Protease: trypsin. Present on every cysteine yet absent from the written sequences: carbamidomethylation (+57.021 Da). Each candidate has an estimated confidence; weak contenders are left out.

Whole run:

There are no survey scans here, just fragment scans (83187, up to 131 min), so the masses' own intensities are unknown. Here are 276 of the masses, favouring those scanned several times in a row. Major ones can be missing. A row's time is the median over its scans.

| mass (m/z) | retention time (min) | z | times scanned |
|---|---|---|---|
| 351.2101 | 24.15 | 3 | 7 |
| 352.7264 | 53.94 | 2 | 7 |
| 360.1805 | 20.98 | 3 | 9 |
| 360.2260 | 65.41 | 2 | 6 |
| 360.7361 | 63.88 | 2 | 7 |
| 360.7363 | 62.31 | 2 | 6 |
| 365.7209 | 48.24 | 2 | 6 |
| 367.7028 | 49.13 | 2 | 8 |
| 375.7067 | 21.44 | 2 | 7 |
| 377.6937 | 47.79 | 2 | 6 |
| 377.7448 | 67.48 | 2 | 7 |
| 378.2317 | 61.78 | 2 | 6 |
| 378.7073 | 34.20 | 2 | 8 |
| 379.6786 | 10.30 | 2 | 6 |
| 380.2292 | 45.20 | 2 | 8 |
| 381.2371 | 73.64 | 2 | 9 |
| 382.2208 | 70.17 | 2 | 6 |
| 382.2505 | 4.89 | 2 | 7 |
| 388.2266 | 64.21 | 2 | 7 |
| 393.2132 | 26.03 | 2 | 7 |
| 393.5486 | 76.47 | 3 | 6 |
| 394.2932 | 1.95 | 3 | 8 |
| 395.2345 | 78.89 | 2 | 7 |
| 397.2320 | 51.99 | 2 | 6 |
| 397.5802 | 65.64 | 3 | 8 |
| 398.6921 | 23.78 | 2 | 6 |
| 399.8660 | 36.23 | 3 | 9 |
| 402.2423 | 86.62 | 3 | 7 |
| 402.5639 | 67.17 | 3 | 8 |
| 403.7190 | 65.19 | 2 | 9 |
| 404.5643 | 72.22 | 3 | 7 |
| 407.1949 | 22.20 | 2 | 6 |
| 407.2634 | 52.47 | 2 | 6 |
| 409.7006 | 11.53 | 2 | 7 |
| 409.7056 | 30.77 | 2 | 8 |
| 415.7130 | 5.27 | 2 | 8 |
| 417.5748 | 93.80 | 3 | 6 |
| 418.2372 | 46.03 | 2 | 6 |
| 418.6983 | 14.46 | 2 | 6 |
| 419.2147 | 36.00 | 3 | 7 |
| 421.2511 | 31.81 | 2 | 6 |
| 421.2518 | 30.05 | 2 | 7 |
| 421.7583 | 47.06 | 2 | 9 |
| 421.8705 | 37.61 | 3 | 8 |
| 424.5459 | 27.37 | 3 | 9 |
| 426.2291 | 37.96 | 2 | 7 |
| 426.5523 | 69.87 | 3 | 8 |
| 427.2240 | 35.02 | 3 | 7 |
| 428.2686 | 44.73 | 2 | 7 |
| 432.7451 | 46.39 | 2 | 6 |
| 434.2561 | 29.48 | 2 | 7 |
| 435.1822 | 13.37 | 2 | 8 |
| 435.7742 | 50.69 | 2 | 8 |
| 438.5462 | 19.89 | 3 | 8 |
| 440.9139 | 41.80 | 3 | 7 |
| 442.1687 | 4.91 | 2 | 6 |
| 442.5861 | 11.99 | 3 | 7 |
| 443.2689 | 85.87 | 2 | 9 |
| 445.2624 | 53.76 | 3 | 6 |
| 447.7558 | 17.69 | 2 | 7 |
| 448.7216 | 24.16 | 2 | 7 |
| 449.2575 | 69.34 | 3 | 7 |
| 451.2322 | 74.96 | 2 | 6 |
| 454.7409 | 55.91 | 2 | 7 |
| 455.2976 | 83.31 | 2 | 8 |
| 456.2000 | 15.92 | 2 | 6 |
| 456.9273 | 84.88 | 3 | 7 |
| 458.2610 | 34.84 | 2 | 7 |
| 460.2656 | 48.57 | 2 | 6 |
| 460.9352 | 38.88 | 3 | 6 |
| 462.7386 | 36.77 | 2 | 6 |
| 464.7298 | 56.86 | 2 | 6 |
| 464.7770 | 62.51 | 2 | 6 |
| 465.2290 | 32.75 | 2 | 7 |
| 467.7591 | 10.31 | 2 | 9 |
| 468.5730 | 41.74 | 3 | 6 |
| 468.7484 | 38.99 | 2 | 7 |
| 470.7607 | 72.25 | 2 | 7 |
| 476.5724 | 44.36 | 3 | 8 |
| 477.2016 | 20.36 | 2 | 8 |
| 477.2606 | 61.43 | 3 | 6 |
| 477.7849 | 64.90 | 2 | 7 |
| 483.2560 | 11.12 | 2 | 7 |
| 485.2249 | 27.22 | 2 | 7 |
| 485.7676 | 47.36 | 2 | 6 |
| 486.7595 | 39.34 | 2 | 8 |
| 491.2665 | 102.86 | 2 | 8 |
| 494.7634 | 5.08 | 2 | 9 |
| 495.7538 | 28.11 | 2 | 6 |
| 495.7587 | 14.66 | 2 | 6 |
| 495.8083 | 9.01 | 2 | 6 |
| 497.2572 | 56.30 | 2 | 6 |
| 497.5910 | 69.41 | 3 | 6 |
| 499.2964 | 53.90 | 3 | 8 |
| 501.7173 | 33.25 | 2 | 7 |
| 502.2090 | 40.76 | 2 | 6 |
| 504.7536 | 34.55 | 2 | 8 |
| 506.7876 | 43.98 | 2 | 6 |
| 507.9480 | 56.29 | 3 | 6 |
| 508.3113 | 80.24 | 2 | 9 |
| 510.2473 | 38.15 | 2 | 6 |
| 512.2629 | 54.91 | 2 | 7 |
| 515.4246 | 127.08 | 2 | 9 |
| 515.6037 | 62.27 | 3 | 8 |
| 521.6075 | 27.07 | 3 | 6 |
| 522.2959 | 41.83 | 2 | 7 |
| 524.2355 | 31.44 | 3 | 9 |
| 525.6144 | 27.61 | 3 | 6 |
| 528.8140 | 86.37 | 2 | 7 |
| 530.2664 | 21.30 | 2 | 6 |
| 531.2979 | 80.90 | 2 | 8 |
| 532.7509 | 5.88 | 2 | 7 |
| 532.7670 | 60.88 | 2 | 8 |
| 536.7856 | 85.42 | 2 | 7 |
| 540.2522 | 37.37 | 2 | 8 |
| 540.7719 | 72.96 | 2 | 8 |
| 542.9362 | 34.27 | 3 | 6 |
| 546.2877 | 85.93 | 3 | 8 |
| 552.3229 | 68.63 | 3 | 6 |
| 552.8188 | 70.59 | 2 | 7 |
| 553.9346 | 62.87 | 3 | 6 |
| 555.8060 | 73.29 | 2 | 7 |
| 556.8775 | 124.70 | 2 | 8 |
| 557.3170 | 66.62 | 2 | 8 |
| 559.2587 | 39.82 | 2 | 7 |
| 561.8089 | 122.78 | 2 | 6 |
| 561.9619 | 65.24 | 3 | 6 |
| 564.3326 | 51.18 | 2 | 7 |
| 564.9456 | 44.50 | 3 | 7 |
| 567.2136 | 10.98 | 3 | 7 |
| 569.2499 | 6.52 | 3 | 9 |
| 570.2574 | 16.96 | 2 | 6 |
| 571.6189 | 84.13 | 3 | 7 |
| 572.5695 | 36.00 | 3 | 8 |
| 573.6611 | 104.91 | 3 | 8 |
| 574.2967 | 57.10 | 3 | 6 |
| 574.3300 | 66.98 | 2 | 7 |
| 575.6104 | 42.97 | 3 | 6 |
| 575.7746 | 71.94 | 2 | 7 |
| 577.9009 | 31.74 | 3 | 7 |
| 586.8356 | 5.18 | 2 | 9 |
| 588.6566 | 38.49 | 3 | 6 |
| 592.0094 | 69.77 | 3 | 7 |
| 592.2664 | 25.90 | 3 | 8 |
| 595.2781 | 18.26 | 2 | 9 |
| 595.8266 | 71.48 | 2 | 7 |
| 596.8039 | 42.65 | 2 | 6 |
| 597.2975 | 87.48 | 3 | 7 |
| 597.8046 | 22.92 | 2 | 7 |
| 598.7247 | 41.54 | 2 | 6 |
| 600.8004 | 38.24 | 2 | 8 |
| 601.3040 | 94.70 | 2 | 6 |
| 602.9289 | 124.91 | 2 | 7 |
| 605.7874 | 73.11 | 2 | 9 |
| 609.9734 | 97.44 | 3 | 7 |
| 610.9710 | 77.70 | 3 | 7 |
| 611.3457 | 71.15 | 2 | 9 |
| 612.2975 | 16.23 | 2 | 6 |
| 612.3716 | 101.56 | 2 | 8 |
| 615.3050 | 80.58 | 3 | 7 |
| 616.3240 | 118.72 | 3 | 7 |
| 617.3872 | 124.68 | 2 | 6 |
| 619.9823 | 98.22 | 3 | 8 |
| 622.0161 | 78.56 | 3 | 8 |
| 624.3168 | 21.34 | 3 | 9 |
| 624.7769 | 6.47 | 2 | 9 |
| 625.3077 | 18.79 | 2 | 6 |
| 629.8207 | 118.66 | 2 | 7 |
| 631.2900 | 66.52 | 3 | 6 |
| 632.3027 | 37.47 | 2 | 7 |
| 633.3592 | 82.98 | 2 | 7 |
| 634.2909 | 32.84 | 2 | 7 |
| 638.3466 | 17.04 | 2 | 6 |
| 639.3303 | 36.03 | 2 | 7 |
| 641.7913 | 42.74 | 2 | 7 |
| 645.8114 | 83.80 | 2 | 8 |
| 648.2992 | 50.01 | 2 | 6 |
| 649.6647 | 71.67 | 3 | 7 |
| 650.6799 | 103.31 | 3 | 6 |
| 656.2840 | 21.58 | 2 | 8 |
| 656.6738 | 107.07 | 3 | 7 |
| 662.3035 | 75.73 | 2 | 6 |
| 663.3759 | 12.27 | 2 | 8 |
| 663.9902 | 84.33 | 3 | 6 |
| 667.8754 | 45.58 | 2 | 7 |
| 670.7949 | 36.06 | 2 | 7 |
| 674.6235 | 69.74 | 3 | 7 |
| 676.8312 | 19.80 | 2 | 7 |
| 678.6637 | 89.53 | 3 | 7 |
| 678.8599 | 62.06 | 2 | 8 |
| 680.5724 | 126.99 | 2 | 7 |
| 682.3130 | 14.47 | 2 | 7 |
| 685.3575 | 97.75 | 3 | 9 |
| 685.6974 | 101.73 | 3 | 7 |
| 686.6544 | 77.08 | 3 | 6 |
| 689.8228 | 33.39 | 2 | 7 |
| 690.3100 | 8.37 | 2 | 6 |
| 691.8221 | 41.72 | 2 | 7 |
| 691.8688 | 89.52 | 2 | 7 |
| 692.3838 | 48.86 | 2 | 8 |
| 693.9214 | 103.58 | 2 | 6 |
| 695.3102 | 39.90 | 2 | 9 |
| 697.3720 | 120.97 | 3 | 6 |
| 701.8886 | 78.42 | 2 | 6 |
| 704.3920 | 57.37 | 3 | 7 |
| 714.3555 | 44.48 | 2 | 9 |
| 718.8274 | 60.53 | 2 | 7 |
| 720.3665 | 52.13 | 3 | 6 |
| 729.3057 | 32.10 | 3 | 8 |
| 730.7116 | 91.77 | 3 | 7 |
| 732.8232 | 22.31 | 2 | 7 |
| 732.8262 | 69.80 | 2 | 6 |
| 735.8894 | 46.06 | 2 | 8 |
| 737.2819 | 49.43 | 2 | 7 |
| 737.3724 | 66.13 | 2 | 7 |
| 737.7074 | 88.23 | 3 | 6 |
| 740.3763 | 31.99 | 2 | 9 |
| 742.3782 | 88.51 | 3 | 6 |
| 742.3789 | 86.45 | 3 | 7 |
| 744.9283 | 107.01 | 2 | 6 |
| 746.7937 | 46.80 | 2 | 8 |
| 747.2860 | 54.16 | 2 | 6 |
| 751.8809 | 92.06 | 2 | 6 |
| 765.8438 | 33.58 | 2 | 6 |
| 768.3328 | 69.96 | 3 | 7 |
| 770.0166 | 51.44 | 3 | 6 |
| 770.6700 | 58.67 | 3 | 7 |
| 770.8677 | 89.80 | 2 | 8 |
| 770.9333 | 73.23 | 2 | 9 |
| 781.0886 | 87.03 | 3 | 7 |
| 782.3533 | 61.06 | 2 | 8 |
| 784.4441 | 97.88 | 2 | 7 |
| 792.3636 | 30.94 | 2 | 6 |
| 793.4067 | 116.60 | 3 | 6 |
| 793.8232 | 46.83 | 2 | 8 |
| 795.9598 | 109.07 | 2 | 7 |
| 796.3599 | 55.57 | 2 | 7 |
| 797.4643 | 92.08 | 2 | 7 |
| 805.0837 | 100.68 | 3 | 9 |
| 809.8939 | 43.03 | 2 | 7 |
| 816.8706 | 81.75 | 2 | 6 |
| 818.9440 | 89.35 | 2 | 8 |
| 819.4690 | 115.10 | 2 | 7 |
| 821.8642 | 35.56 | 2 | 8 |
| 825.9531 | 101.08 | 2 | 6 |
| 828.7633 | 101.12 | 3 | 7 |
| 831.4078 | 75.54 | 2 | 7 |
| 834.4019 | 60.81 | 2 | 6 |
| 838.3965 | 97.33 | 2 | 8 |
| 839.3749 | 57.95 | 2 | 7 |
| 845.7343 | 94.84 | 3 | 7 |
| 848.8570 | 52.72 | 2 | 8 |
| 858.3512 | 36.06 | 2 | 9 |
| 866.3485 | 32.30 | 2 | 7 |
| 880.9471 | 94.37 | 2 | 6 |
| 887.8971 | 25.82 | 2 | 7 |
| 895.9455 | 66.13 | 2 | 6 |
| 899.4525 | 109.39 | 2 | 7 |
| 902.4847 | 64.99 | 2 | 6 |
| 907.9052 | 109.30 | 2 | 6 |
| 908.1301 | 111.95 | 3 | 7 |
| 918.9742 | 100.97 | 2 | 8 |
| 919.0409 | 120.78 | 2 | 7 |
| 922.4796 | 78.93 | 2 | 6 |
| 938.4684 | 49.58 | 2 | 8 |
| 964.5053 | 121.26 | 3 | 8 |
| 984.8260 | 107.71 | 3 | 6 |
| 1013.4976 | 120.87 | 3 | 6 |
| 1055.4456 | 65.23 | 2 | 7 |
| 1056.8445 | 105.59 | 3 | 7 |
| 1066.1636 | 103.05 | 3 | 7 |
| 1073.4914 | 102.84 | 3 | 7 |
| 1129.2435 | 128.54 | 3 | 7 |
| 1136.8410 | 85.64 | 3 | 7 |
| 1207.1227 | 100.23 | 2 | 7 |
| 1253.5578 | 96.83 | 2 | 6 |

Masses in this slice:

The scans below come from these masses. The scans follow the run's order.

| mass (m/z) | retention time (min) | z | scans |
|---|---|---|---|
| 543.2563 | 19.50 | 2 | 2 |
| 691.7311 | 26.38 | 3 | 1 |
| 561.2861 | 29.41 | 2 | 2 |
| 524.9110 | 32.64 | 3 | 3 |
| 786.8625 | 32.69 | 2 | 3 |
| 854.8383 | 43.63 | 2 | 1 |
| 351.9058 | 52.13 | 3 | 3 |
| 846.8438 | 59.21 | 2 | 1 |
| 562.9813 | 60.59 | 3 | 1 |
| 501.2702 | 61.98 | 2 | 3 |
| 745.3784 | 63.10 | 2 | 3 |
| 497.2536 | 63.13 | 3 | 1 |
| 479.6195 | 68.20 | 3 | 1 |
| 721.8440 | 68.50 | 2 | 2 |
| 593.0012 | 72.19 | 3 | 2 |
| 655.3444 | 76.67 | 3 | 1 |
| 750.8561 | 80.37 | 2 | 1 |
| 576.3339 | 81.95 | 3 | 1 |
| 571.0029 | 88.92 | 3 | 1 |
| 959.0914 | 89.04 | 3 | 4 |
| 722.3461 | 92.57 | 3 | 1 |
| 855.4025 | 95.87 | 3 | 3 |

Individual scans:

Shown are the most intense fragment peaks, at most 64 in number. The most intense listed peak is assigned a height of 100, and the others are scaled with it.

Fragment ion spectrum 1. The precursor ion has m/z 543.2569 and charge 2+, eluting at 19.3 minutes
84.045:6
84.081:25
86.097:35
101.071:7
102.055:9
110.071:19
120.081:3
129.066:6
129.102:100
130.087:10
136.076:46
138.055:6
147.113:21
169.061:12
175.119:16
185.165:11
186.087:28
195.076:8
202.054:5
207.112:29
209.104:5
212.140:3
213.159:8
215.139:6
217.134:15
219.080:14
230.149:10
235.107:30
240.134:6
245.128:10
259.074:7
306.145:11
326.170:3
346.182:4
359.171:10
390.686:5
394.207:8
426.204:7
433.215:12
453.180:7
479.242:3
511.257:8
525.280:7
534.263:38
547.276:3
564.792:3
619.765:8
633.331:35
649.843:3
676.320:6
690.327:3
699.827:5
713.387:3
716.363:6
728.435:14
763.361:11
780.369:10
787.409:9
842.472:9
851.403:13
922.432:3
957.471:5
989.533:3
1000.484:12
Call: YAAM[Oxidation]VTSGNR [confident, 99%]
Labelled peaks:
- imm(Y), 136.076
- y1, 175.119
- a2, 207.112
- b2, 235.107
- b3, 306.145
- y3, 346.182
- y7 2+, 390.686
- y8-CH4SO 2+, 394.207
- y8 2+, 426.204
- y4, 433.215
- b4, 453.180
- precursor-CH4SO 2+, 511.257
- y5, 534.263
- y6, 633.331
- y7-CH4SO, 716.363
- y7, 780.369
- y8-CH4SO, 787.409
- y8, 851.403
- y9, 922.432

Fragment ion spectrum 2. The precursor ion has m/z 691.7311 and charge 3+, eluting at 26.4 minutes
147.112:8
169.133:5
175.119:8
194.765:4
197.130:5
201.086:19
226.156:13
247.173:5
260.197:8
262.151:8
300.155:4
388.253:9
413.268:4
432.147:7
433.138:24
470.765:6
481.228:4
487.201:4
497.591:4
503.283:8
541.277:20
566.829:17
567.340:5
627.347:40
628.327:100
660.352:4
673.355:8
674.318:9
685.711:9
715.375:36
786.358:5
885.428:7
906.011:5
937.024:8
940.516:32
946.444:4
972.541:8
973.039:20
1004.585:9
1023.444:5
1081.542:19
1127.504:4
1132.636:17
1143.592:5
Call: KAGIRPPQGVQPKPVQESR as its M+1 isotope [fairly confident, 90%]
Labelled peaks:
- y1, 175.119
- y2, 262.151
- y8 2+, 470.765
- b11 2+, 566.829
- precursor-NH3 3+, 685.711
- y6, 715.375
- b17 2+, 906.011
- y17 2+, 937.024
- y8, 940.516
- y18 2+, 972.541
- y18 2+ M+1, 973.039
- b10, 1004.585
- b11, 1132.636

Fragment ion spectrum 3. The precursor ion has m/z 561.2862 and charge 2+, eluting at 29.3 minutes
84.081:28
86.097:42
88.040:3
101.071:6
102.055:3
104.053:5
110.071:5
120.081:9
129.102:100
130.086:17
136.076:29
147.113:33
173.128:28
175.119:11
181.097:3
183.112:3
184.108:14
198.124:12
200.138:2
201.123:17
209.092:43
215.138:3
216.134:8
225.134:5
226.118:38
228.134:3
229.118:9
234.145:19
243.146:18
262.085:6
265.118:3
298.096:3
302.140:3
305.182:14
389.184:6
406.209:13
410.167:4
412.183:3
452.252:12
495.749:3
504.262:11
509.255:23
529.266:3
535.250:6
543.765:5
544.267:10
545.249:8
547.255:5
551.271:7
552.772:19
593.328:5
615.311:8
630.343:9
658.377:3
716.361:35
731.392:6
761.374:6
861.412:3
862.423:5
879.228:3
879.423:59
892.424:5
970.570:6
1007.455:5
Call: NKYTYFASK [confident, 99%]
Labelled peaks:
- imm(K-NH3), 84.081
- imm(F), 120.081
- y1-H2O, 129.102
- y1-NH3, 130.086
- imm(Y), 136.076
- y1, 147.113
- y2-H2O, 216.134
- b2-H2O, 225.134
- b2-NH3, 226.118
- y2, 234.145
- b2, 243.146
- int(YT), 265.118
- y3, 305.182
- b3-NH3, 389.184
- b3, 406.209
- y4, 452.252
- y8-NH3 2+, 495.749
- y8 2+, 504.262
- precursor-NH3 2+, 552.772
- y5, 615.311
- y6, 716.361
- y7-H2O, 861.412
- y7, 879.423

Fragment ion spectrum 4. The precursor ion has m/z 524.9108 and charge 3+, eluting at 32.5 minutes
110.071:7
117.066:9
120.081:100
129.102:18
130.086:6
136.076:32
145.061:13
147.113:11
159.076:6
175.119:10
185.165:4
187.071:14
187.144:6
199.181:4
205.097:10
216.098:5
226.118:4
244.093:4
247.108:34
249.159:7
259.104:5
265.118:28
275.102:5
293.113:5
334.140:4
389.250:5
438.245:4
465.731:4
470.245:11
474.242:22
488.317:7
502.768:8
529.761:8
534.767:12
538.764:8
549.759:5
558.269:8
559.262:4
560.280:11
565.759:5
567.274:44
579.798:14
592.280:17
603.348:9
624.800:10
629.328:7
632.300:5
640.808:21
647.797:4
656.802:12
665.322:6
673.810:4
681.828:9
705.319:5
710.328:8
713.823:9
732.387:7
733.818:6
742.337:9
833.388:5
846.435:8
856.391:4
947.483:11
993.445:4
Call: EYFGETNEDVNKK [confident, 99%]
Labelled peaks:
- imm(F), 120.081
- y1-H2O, 129.102
- y1-NH3, 130.086
- imm(Y), 136.076
- y1, 147.113
- int(GE-CO), 159.076
- int(GE), 187.071
- int(FG), 205.097
- int(TN), 216.098
- int(NE), 244.093
- a2, 265.118
- b2-H2O, 275.102
- b2, 293.113
- int(FGE), 334.140
- y3, 389.250
- y8-NH3 2+, 465.731
- y8 2+, 474.242
- y4, 488.317
- y9-H2O 2+, 529.761
- y9 2+, 538.764
- y10-H2O 2+, 558.269
- y10 2+, 567.274
- y5, 603.348
- y11-NH3 2+, 632.300
- y11 2+, 640.808
- y6, 732.387
- y7, 846.435
- y8, 947.483

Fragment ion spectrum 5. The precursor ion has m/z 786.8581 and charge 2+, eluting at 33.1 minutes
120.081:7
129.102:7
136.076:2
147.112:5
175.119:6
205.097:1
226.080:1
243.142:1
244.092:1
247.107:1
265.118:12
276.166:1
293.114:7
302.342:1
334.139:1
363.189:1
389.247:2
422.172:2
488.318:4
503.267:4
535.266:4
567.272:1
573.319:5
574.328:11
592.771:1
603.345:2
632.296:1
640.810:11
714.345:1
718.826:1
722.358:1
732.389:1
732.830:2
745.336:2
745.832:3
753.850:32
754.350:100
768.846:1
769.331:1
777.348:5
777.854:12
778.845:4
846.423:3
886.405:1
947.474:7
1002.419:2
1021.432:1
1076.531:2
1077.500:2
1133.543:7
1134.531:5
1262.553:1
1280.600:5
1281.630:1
The same neutral mass as scan 4, at another charge. The peaks in common include scan 4's y3, y4, y5, y6, y7, y8, y10 2+ and y11 2+.
Call: EYFGETNEDVNKK [fairly confident, 90%]
Labelled peaks:
- imm(F), 120.081
- y1-H2O, 129.102
- imm(Y), 136.076
- y1, 147.112
- a2, 265.118
- b2, 293.114
- int(FGE), 334.139
- y3, 389.247
- b3-H2O, 422.172
- y4, 488.318
- y10 2+, 567.272
- y5, 603.345
- y11-NH3 2+, 632.296
- y11 2+, 640.810
- y6, 732.389
- precursor-H2O 2+, 777.854
- y7, 846.423
- y8, 947.474
- y9, 1076.531
- y10, 1133.543
- y11, 1280.600

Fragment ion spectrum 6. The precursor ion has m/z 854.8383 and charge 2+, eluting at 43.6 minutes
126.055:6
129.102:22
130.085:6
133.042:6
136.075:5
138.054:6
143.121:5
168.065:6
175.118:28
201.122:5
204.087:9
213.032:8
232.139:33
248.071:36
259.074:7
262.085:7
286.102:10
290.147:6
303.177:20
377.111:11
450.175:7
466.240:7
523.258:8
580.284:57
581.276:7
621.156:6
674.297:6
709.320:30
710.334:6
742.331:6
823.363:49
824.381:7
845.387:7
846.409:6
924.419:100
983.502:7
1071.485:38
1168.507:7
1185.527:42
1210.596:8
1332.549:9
Call: SCEM[Oxidation]NFTNEGGYAGR [confident, 99%]
Labelled peaks:
- imm(C(cam)), 133.042
- imm(Y), 136.075
- y1, 175.118
- y2, 232.139
- b2, 248.071
- int(M[Oxidation]N), 262.085
- y3, 303.177
- b3, 377.111
- y4, 466.240
- y5, 523.258
- y6, 580.284
- b5-NH3, 621.156
- y7, 709.320
- y8, 823.363
- y9, 924.419
- y10, 1071.485
- y11-NH3, 1168.507
- y11, 1185.527
- y12, 1332.549

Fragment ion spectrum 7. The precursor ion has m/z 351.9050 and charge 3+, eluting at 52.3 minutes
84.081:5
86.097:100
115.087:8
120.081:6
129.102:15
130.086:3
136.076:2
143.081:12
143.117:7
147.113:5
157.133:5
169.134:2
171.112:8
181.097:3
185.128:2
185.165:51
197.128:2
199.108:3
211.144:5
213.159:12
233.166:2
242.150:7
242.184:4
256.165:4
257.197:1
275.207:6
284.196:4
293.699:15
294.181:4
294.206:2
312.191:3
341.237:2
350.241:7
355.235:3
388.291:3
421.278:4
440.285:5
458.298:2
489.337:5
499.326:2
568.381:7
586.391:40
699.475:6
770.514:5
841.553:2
Call: LVAALPTIKK [confident, 99%]
Labelled peaks:
- imm(K-NH3), 84.081
- imm(L/I), 86.097
- int(AA-CO), 115.087
- y1-H2O, 129.102
- y1-NH3, 130.086
- int(AA), 143.081
- int(VA-CO), 143.117
- y1, 147.113
- int(AL-CO), 157.133
- int(VA), 171.112
- int(PT-H2O), 181.097
- int(AL), 185.128
- a2, 185.165
- int(PT), 199.108
- int(LP), 211.144
- b2, 213.159
- int(VAA), 242.150
- int(IK), 242.184
- int(AAL), 256.165
- y2-H2O, 257.197
- y2, 275.207
- b3, 284.196
- y5 2+, 293.699
- int(LPT-H2O), 294.181
- int(LPT), 312.191
- y6-H2O 2+, 341.237
- y6 2+, 350.241
- b4, 355.235
- y3, 388.291
- y8 2+, 421.278
- int(PTIK), 440.285
- y4, 489.337
- y5-H2O, 568.381
- y5, 586.391
- y6, 699.475
- y7, 770.514
- y8, 841.553

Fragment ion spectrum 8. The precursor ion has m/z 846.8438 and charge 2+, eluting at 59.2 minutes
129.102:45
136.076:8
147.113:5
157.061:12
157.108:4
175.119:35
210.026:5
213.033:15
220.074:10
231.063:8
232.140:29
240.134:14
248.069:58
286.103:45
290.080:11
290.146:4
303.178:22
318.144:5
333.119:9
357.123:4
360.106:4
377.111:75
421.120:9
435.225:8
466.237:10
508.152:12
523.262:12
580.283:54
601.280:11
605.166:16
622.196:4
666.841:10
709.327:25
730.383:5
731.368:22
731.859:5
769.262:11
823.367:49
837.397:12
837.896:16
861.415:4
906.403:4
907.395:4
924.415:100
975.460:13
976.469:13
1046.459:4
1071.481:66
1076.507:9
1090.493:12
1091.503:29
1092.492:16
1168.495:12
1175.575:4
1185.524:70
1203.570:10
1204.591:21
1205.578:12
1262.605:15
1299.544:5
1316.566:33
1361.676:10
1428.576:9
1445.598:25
Against scan 6, the neutral mass is about 15.99 Da lighter. Recurring here: scan 6's y4, y5, y6, y7, y8, y9, y10 and y11. Moved by the same mass: scan 6's y12 to 1316.566.
Call: SCEMNFTNEGGYAGR [confident, 99%]
Labelled peaks:
- imm(Y), 136.076
- y1-H2O, 157.108
- y1, 175.119
- a2, 220.074
- y2, 232.140
- b2, 248.069
- int(CE), 290.080
- y3, 303.178
- b3, 377.111
- int(CEM), 421.120
- y4, 466.237
- b4, 508.152
- y5, 523.262
- y6, 580.283
- b5-NH3, 605.166
- b5, 622.196
- y7, 709.327
- b6, 769.262
- y8, 823.367
- y9-H2O, 906.403
- y9-NH3, 907.395
- y9, 924.415
- y10, 1071.481
- y11-NH3, 1168.495
- y11, 1185.524
- y12-NH3, 1299.544
- y12, 1316.566
- y13-NH3, 1428.576
- y13, 1445.598

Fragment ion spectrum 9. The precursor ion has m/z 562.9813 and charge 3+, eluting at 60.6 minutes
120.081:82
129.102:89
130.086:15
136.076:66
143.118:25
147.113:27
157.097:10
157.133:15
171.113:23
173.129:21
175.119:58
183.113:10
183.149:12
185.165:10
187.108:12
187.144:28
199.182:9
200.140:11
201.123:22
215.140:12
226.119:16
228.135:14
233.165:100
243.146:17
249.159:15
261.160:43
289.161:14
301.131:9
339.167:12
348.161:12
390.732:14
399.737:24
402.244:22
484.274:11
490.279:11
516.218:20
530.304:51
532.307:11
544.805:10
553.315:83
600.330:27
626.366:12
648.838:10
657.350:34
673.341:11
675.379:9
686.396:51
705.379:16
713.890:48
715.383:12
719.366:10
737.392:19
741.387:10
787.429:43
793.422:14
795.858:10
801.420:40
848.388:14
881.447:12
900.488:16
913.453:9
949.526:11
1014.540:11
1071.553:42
Call: IFINKGNVDGVQINR [confident, 99%]
Labelled peaks:
- imm(F), 120.081
- int(GV-CO), 129.102
- int(GV), 157.097
- y1, 175.119
- int(IN-CO), 200.140
- int(IN), 228.135
- a2, 233.165
- b2-H2O, 243.146
- b2, 261.160
- y2, 289.161
- y3, 402.244
- y4, 530.304
- y11 2+, 600.330
- y12-NH3 2+, 648.838
- y12 2+, 657.350
- y6, 686.396
- y13-NH3 2+, 705.379
- y13 2+, 713.890
- y14 2+, 787.429
- y7, 801.420
- y8, 900.488
- y9, 1014.540
- y10, 1071.553

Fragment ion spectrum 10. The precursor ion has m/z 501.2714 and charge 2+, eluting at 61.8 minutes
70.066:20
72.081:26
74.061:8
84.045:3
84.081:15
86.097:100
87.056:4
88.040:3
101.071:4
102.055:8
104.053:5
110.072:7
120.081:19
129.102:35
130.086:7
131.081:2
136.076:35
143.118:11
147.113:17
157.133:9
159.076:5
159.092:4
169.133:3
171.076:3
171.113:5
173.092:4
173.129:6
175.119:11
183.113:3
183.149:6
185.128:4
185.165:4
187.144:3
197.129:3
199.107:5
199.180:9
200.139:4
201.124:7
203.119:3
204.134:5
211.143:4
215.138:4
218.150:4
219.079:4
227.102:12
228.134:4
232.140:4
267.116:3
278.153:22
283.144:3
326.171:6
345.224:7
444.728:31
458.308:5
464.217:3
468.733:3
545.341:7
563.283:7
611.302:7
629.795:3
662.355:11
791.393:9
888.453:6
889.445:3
Call: LPEVVDAMK [confident, 99%]
Labelled peaks:
- imm(P), 70.066
- imm(V), 72.081
- imm(E-H2O), 84.045
- imm(K-NH3), 84.081
- imm(L/I), 86.097
- imm(D), 88.040
- imm(E), 102.055
- imm(M), 104.053
- y1-H2O, 129.102
- y1-NH3, 130.086
- y1, 147.113
- a2, 183.149
- int(PE-CO), 199.107
- b2, 211.143
- int(PE), 227.102
- y2, 278.153
- int(PEV), 326.171
- y8 2+, 444.728
- y4, 464.217
- y5, 563.283
- int(PEVVDA), 611.302
- y6, 662.355
- y7, 791.393
- y8, 888.453

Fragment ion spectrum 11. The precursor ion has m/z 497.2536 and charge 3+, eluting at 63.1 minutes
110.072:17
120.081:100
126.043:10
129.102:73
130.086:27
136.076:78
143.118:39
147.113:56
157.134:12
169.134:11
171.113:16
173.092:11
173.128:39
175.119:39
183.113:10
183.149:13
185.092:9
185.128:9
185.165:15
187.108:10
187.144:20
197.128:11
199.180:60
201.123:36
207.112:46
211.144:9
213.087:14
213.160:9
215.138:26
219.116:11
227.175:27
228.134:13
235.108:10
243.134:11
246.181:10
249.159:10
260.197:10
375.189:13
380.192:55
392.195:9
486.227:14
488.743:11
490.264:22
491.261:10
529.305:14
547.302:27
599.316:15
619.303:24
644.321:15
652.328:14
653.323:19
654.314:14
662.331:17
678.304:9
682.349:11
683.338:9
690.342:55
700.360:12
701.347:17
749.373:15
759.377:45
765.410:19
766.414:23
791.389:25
Call: VTATVNDVAESVER [fairly confident, 90%]
Labelled peaks:
- a2, 173.128
- y1, 175.119
- b2-H2O, 183.113
- b2, 201.123
- y4, 490.264
- y5, 619.303
- b7-H2O, 683.338
- y6, 690.342
- b7, 701.347

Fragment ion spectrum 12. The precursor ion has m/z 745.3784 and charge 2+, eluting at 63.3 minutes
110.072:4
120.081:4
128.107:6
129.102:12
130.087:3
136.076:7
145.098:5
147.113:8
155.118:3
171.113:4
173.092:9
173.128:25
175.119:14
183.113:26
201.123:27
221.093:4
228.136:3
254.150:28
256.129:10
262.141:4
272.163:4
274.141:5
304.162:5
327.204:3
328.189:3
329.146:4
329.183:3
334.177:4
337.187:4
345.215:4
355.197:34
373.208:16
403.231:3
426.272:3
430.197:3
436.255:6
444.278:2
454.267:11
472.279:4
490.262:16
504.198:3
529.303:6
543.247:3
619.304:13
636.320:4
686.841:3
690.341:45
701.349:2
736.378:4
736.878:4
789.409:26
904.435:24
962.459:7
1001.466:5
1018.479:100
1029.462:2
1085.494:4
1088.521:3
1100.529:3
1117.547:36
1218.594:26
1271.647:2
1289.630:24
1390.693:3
Same neutral mass as scan 11, at another charge and at about the same time. Recurring here: scan 11's b2, b7, y1, y4, y5 and y6.
Call: VTATVNDVAESVER [confident, 99%]
Labelled peaks:
- int(TA-CO), 145.098
- int(VA), 171.113
- int(TA), 173.092
- a2, 173.128
- y1, 175.119
- b2-H2O, 183.113
- b2, 201.123
- b3-H2O, 254.150
- int(TAT-H2O), 256.129
- b3, 272.163
- int(TAT), 274.141
- y2, 304.162
- int(VND), 329.146
- a4, 345.215
- b4-H2O, 355.197
- b4, 373.208
- y3, 403.231
- a5, 444.278
- b5-H2O, 454.267
- b5, 472.279
- y4, 490.262
- y5, 619.304
- y12-H2O 2+, 636.320
- y13-H2O 2+, 686.841
- y6, 690.341
- b7, 701.349
- precursor-H2O 2+, 736.378
- precursor-H2O 2+ M+1, 736.878
- y7, 789.409
- y8, 904.435
- y9, 1018.479
- y10-NH3, 1100.529
- y10, 1117.547
- y11, 1218.594
- y12, 1289.630

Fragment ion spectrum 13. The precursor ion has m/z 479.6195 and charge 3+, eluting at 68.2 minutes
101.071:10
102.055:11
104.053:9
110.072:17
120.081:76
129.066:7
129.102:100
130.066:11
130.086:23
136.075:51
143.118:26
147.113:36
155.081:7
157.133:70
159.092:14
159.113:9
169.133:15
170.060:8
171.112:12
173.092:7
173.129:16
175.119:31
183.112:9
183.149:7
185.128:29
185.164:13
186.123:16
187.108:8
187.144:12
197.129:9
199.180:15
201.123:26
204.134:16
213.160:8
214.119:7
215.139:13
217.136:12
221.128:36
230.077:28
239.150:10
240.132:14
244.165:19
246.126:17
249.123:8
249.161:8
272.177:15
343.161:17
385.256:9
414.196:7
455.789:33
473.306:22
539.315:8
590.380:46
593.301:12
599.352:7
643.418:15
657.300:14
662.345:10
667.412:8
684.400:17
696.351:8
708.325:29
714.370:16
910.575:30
Call: ALNDIPGISAVK[Methyl]PK [doubtful, 35%]; else none of these [leaning, 65%]
Labelled peaks:
- y1-H2O, 129.102
- y1-NH3, 130.086
- y1, 147.113
- a2, 157.133
- b2, 185.128
- y2, 244.165
- int(LND), 343.161
- b4, 414.196
- y9 2+, 455.789
- y6, 643.418
- y9, 910.575

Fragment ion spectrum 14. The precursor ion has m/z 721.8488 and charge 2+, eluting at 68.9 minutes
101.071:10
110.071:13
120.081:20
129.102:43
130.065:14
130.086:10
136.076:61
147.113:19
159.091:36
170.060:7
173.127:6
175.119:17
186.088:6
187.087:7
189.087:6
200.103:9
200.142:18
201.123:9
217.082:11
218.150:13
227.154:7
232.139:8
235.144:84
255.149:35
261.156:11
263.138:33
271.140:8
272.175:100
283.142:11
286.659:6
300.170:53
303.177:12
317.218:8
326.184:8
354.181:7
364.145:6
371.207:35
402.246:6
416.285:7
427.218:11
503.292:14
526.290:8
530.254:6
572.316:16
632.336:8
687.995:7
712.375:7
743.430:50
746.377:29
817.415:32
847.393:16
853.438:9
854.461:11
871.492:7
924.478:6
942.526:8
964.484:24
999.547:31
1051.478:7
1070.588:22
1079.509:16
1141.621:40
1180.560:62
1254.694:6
Call: YVTDFANETVAGR [confident, 99%]
Labelled peaks:
- imm(F), 120.081
- imm(Y), 136.076
- y1, 175.119
- y2, 232.139
- a2, 235.144
- b2, 263.138
- y3, 303.177
- y4, 402.246
- y5, 503.292
- y6, 632.336
- y7, 746.377
- y8, 817.415
- y9, 964.484
- y10, 1079.509
- y11, 1180.560
Probably co-isolated: WLAAGAQPTEVVAK/2 at m/z 720.90, with y1 147.113, y2 218.150, b2 300.170, y3 317.218, b3 371.207, y4 416.285, y7 743.430, y8 871.492, y9 942.526, y10 999.547, y11 1070.588, y12 1141.621

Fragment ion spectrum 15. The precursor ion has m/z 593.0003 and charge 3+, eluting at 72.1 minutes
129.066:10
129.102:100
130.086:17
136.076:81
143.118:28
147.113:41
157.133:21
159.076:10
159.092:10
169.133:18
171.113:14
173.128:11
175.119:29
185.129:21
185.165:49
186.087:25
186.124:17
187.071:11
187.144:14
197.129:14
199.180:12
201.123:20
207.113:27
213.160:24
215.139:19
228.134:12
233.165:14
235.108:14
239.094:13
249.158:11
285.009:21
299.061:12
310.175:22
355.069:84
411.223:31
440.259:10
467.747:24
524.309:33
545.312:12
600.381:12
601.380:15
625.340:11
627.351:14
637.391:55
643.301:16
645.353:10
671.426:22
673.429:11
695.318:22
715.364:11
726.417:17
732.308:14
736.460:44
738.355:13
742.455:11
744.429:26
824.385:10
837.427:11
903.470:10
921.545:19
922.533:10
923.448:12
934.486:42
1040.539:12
Call: VLKVNDGEGQVILTYK as its M+1 isotope [tentative, 55%]; else VLKVNDGEGQVLLTYK as its M+1 isotope [tentative, 45%]
Labelled peaks, taking the likeliest candidate:
- y1-H2O, 129.102
- y1-NH3, 130.086
- imm(Y), 136.076
- y1, 147.113
- a2, 185.165
- b2, 213.160
- y2, 310.175
- y3, 411.223
- y4, 524.309
- y5, 637.391
- b7, 726.417
- y6, 736.460
- y8, 921.545
- b10, 1040.539

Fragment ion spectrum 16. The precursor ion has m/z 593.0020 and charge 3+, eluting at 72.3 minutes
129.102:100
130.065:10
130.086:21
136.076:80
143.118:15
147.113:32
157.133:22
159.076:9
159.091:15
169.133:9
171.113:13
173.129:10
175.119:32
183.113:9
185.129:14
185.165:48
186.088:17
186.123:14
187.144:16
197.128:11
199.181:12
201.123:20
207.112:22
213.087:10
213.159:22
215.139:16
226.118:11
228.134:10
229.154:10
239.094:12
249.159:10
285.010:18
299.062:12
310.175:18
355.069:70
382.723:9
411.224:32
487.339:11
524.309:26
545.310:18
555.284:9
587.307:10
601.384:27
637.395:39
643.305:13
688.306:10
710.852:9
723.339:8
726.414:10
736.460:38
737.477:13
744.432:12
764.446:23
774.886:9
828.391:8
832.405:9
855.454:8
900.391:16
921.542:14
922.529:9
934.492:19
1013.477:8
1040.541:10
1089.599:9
Call: VLKVNDGEGQVILTYK as its M+1 isotope [tentative, 55%]; else VLKVNDGEGQVLLTYK as its M+1 isotope [tentative, 45%]
Labelled peaks, taking the likeliest candidate:
- y1-H2O, 129.102
- y1-NH3, 130.086
- imm(Y), 136.076
- y1, 147.113
- a2, 185.165
- b2, 213.159
- y2, 310.175
- y3, 411.224
- y4, 524.309
- y10-H2O 2+, 545.310
- y5, 637.395
- b7, 726.414
- y6, 736.460
- b8, 855.454
- y8, 921.542
- b10, 1040.541
- y10-H2O, 1089.599

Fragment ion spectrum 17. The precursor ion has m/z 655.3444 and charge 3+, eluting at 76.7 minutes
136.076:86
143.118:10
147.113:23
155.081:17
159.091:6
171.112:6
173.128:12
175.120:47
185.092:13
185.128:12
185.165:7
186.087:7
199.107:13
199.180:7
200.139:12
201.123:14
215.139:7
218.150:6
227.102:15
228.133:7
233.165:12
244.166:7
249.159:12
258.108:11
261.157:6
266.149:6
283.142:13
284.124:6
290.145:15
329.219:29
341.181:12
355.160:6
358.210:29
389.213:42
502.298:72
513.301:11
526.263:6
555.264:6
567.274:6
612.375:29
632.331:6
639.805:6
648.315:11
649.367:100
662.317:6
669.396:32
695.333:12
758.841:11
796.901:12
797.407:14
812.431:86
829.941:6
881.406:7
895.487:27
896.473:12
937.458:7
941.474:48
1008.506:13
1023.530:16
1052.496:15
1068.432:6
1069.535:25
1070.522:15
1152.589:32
Call: KVTPSVGPEQEYFIVDR [confident, 99%]
Labelled peaks:
- imm(Y), 136.076
- int(GP), 155.081
- int(TP-CO), 171.112
- int(VT-CO), 173.128
- y1, 175.120
- int(PS), 185.092
- int(TP), 199.107
- int(VT), 201.123
- int(PE), 227.102
- int(EQ), 258.108
- int(GPE), 284.124
- y2, 290.145
- b3, 329.219
- int(PSVG), 341.181
- int(PEQ), 355.160
- y3, 389.213
- y4, 502.298
- b5, 513.301
- y8-H2O 2+, 526.263
- int(PSVGPE), 567.274
- b6, 612.375
- y5-NH3, 632.331
- y10-NH3 2+, 639.805
- y10 2+, 648.315
- y5, 649.367
- b7, 669.396
- y6, 812.431
- b9, 895.487
- y7, 941.474
- b10, 1023.530
- y8-NH3, 1052.496
- y8, 1069.535
- b11, 1152.589

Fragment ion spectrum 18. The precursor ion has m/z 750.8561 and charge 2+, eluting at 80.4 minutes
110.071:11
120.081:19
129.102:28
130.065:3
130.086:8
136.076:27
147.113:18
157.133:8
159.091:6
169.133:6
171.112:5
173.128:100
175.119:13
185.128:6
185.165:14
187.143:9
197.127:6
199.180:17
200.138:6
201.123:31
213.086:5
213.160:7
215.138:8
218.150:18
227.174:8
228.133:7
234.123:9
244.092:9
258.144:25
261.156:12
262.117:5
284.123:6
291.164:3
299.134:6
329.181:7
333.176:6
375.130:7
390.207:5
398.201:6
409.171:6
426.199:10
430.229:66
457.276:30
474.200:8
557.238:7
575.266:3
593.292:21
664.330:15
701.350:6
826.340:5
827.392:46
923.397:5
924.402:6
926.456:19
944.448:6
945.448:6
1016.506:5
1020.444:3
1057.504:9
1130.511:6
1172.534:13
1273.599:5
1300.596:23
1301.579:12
Call: SIGADMVYAYPDAK [confident, 99%]
Labelled peaks:
- y1-H2O, 129.102
- y1-NH3, 130.086
- imm(Y), 136.076
- y1, 147.113
- int(IG), 171.112
- a2, 173.128
- y2-H2O, 200.138
- b2, 201.123
- int(PD), 213.086
- y2, 218.150
- int(GAD), 244.092
- b3, 258.144
- int(PDA), 284.123
- b4, 329.181
- y3, 333.176
- int(GADM), 375.130
- b5-H2O, 426.199
- y4, 430.229
- b6-H2O, 557.238
- y5, 593.292
- y6, 664.330
- y7, 827.392
- y8, 926.456
- y9, 1057.504
- y10, 1172.534
- y12, 1300.596

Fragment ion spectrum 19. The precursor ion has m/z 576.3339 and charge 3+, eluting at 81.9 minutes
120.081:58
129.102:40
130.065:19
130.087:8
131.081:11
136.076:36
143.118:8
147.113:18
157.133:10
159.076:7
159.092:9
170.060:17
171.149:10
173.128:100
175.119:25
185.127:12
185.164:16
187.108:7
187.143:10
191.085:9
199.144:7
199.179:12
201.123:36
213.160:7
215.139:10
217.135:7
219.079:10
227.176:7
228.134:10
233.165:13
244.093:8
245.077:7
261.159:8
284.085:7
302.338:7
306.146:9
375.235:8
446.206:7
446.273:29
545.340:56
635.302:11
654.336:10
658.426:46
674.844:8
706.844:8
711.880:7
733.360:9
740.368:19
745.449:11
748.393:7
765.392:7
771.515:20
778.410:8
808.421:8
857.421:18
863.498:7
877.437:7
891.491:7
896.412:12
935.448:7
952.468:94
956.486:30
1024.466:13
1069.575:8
Call: M[Oxidation]ANLKPDAVIIVATVR [confident, 99%]
Labelled peaks:
- y1, 175.119
- a2, 191.085
- b2, 219.079
- y3, 375.235
- b4, 446.206
- y4, 446.273
- y5, 545.340
- y6, 658.426
- y7, 771.515
- b8, 857.421
- b9, 956.486
- b10, 1069.575

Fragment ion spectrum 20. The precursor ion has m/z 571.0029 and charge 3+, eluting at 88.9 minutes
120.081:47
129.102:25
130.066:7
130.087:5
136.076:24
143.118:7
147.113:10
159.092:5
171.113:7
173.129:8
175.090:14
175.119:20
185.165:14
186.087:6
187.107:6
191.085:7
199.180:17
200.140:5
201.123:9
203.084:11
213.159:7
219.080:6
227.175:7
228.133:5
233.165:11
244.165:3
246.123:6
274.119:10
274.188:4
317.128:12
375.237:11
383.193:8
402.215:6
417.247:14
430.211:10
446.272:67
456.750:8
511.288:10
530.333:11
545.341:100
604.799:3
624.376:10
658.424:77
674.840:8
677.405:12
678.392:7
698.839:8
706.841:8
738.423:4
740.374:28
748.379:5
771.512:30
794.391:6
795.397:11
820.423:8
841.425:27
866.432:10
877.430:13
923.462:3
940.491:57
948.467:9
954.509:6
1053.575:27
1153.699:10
Relative to scan 19, the neutral mass is about 15.99 Da lighter. Recurring here: that scan's y1, y3, y4, y5, y6 and y7. Moved by the same mass: scan 19's b2 to 203.084, b4 to 430.211, b8 to 841.425, b9 to 940.491, b10 to 1053.575.
Call: MANLKPDAVIIVATVR [confident, 99%]
Labelled peaks:
- int(AV-CO), 143.118
- int(AV), 171.113
- int(TV-CO), 173.129
- a2, 175.090
- y1, 175.119
- int(VI-CO), 185.165
- int(AN), 186.087
- int(II-CO), 199.180
- int(NL-CO), 200.140
- int(TV), 201.123
- b2, 203.084
- int(VI), 213.159
- int(II), 227.175
- int(NL), 228.133
- y2, 274.188
- b3, 317.128
- y3, 375.237
- int(PDAV), 383.193
- a4, 402.215
- b4, 430.211
- y4, 446.272
- y5, 545.341
- y6, 658.424
- y7, 771.512
- b8, 841.425
- b9-NH3, 923.462
- b9, 940.491
- b10, 1053.575
- y11, 1153.699

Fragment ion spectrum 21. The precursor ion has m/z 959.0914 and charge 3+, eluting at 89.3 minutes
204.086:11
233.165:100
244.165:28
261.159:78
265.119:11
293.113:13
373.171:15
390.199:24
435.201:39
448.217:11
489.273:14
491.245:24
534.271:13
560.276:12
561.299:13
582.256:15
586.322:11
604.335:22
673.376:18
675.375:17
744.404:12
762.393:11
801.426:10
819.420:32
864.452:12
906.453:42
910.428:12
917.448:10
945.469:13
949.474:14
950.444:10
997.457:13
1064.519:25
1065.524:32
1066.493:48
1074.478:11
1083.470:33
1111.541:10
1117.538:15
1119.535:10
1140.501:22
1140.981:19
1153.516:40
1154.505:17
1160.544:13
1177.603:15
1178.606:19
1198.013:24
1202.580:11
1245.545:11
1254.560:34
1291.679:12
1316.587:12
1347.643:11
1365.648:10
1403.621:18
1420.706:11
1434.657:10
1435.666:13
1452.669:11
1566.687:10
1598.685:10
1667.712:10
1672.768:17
Call: ITDVMICAGASGVSSCM[Oxidation]GDSGGPLVCQK as its M+2 isotope [fairly confident, 90%]
Labelled peaks:
- y3, 435.201
- y4, 534.271
- b5, 560.276
- y6, 744.404
- y7, 801.426
- y9, 945.469
- y11, 1117.538
- b11, 1119.535
- y15, 1598.685

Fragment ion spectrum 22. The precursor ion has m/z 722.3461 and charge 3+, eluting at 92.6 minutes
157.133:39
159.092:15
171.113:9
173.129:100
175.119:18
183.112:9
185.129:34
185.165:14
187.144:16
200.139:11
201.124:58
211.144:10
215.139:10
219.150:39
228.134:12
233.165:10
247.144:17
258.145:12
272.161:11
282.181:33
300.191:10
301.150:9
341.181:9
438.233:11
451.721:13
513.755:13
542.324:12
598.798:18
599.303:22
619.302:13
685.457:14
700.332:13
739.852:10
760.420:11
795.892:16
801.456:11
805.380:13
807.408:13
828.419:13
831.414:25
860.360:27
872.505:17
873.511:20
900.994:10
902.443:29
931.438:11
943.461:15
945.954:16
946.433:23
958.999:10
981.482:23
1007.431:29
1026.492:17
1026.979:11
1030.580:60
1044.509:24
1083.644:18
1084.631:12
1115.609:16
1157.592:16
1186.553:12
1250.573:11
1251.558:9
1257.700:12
Call: LCVRPTSETLFCDFYQK as its M+1 isotope [fairly confident, 90%]
Labelled peaks:
- y2-NH3, 258.145
- y3, 438.233
- b9-H2O 2+, 513.755
- y5, 700.332
- y6, 860.360
- b8, 943.461
- y15 2+, 945.954
- y7, 1007.431
- b9-H2O, 1026.492
- b9, 1044.509
- b10, 1157.592

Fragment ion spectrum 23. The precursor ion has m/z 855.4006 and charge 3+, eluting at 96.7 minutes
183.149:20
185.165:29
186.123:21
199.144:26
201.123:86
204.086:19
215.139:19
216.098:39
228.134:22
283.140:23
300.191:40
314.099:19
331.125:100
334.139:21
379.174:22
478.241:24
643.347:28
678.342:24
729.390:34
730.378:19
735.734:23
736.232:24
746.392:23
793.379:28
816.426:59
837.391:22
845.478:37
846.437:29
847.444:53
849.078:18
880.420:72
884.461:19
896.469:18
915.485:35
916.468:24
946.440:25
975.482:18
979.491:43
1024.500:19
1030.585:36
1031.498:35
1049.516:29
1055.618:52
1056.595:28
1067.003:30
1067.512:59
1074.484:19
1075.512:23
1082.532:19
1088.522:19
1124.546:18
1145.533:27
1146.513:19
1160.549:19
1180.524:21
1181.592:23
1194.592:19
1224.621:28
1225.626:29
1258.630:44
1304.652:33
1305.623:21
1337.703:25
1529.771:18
Call: TNDVAGDGTTTATVLAQAMVHEGM[Oxidation]R as its M+2 isotope [tentative, 50%]; else TNDVAGDGTTTATVLAQAM[Oxidation]VHEGMR as its M+2 isotope [tentative, 40%]
Labelled peaks, taking the likeliest candidate:
- b2, 216.098
- b3-NH3, 314.099
- b3, 331.125
- y3, 379.174
- y8, 946.440
- y20 2+, 1031.498
- y21 2+, 1067.003
- y21 2+ M+1, 1067.512
- y9, 1074.484
- y10, 1145.533
- y14, 1529.771

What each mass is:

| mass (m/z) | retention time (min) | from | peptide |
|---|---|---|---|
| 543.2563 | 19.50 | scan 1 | YAAM[Oxidation]VTSGNR |
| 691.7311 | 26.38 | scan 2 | KAGIRPPQGVQPKPVQESR as its M+1 isotope |
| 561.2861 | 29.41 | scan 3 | NKYTYFASK |
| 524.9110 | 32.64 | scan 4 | EYFGETNEDVNKK |
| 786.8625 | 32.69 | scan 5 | EYFGETNEDVNKK |
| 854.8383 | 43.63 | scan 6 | SCEM[Oxidation]NFTNEGGYAGR |
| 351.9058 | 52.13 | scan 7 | LVAALPTIKK |
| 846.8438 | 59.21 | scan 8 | SCEMNFTNEGGYAGR |
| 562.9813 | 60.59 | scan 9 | IFINKGNVDGVQINR |
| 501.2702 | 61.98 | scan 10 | LPEVVDAMK |
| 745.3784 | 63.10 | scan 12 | VTATVNDVAESVER |
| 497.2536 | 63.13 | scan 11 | VTATVNDVAESVER |
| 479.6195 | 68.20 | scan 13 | ALNDIPGISAVK[Methyl]PK (only a guess) |
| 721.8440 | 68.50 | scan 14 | YVTDFANETVAGR |
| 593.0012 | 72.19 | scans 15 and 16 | VLKVNDGEGQVILTYK as its M+1 isotope (I or L uncertain) |
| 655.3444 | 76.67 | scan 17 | KVTPSVGPEQEYFIVDR |
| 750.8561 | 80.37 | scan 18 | SIGADMVYAYPDAK |
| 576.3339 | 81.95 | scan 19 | M[Oxidation]ANLKPDAVIIVATVR |
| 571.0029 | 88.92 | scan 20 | MANLKPDAVIIVATVR |
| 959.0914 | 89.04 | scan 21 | ITDVMICAGASGVSSCM[Oxidation]GDSGGPLVCQK as its M+2 isotope |
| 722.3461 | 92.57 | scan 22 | LCVRPTSETLFCDFYQK as its M+1 isotope |
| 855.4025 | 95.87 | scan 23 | TNDVAGDGTTTATVLAQAMVHEGM[Oxidation]R as its M+2 isotope (site uncertain) |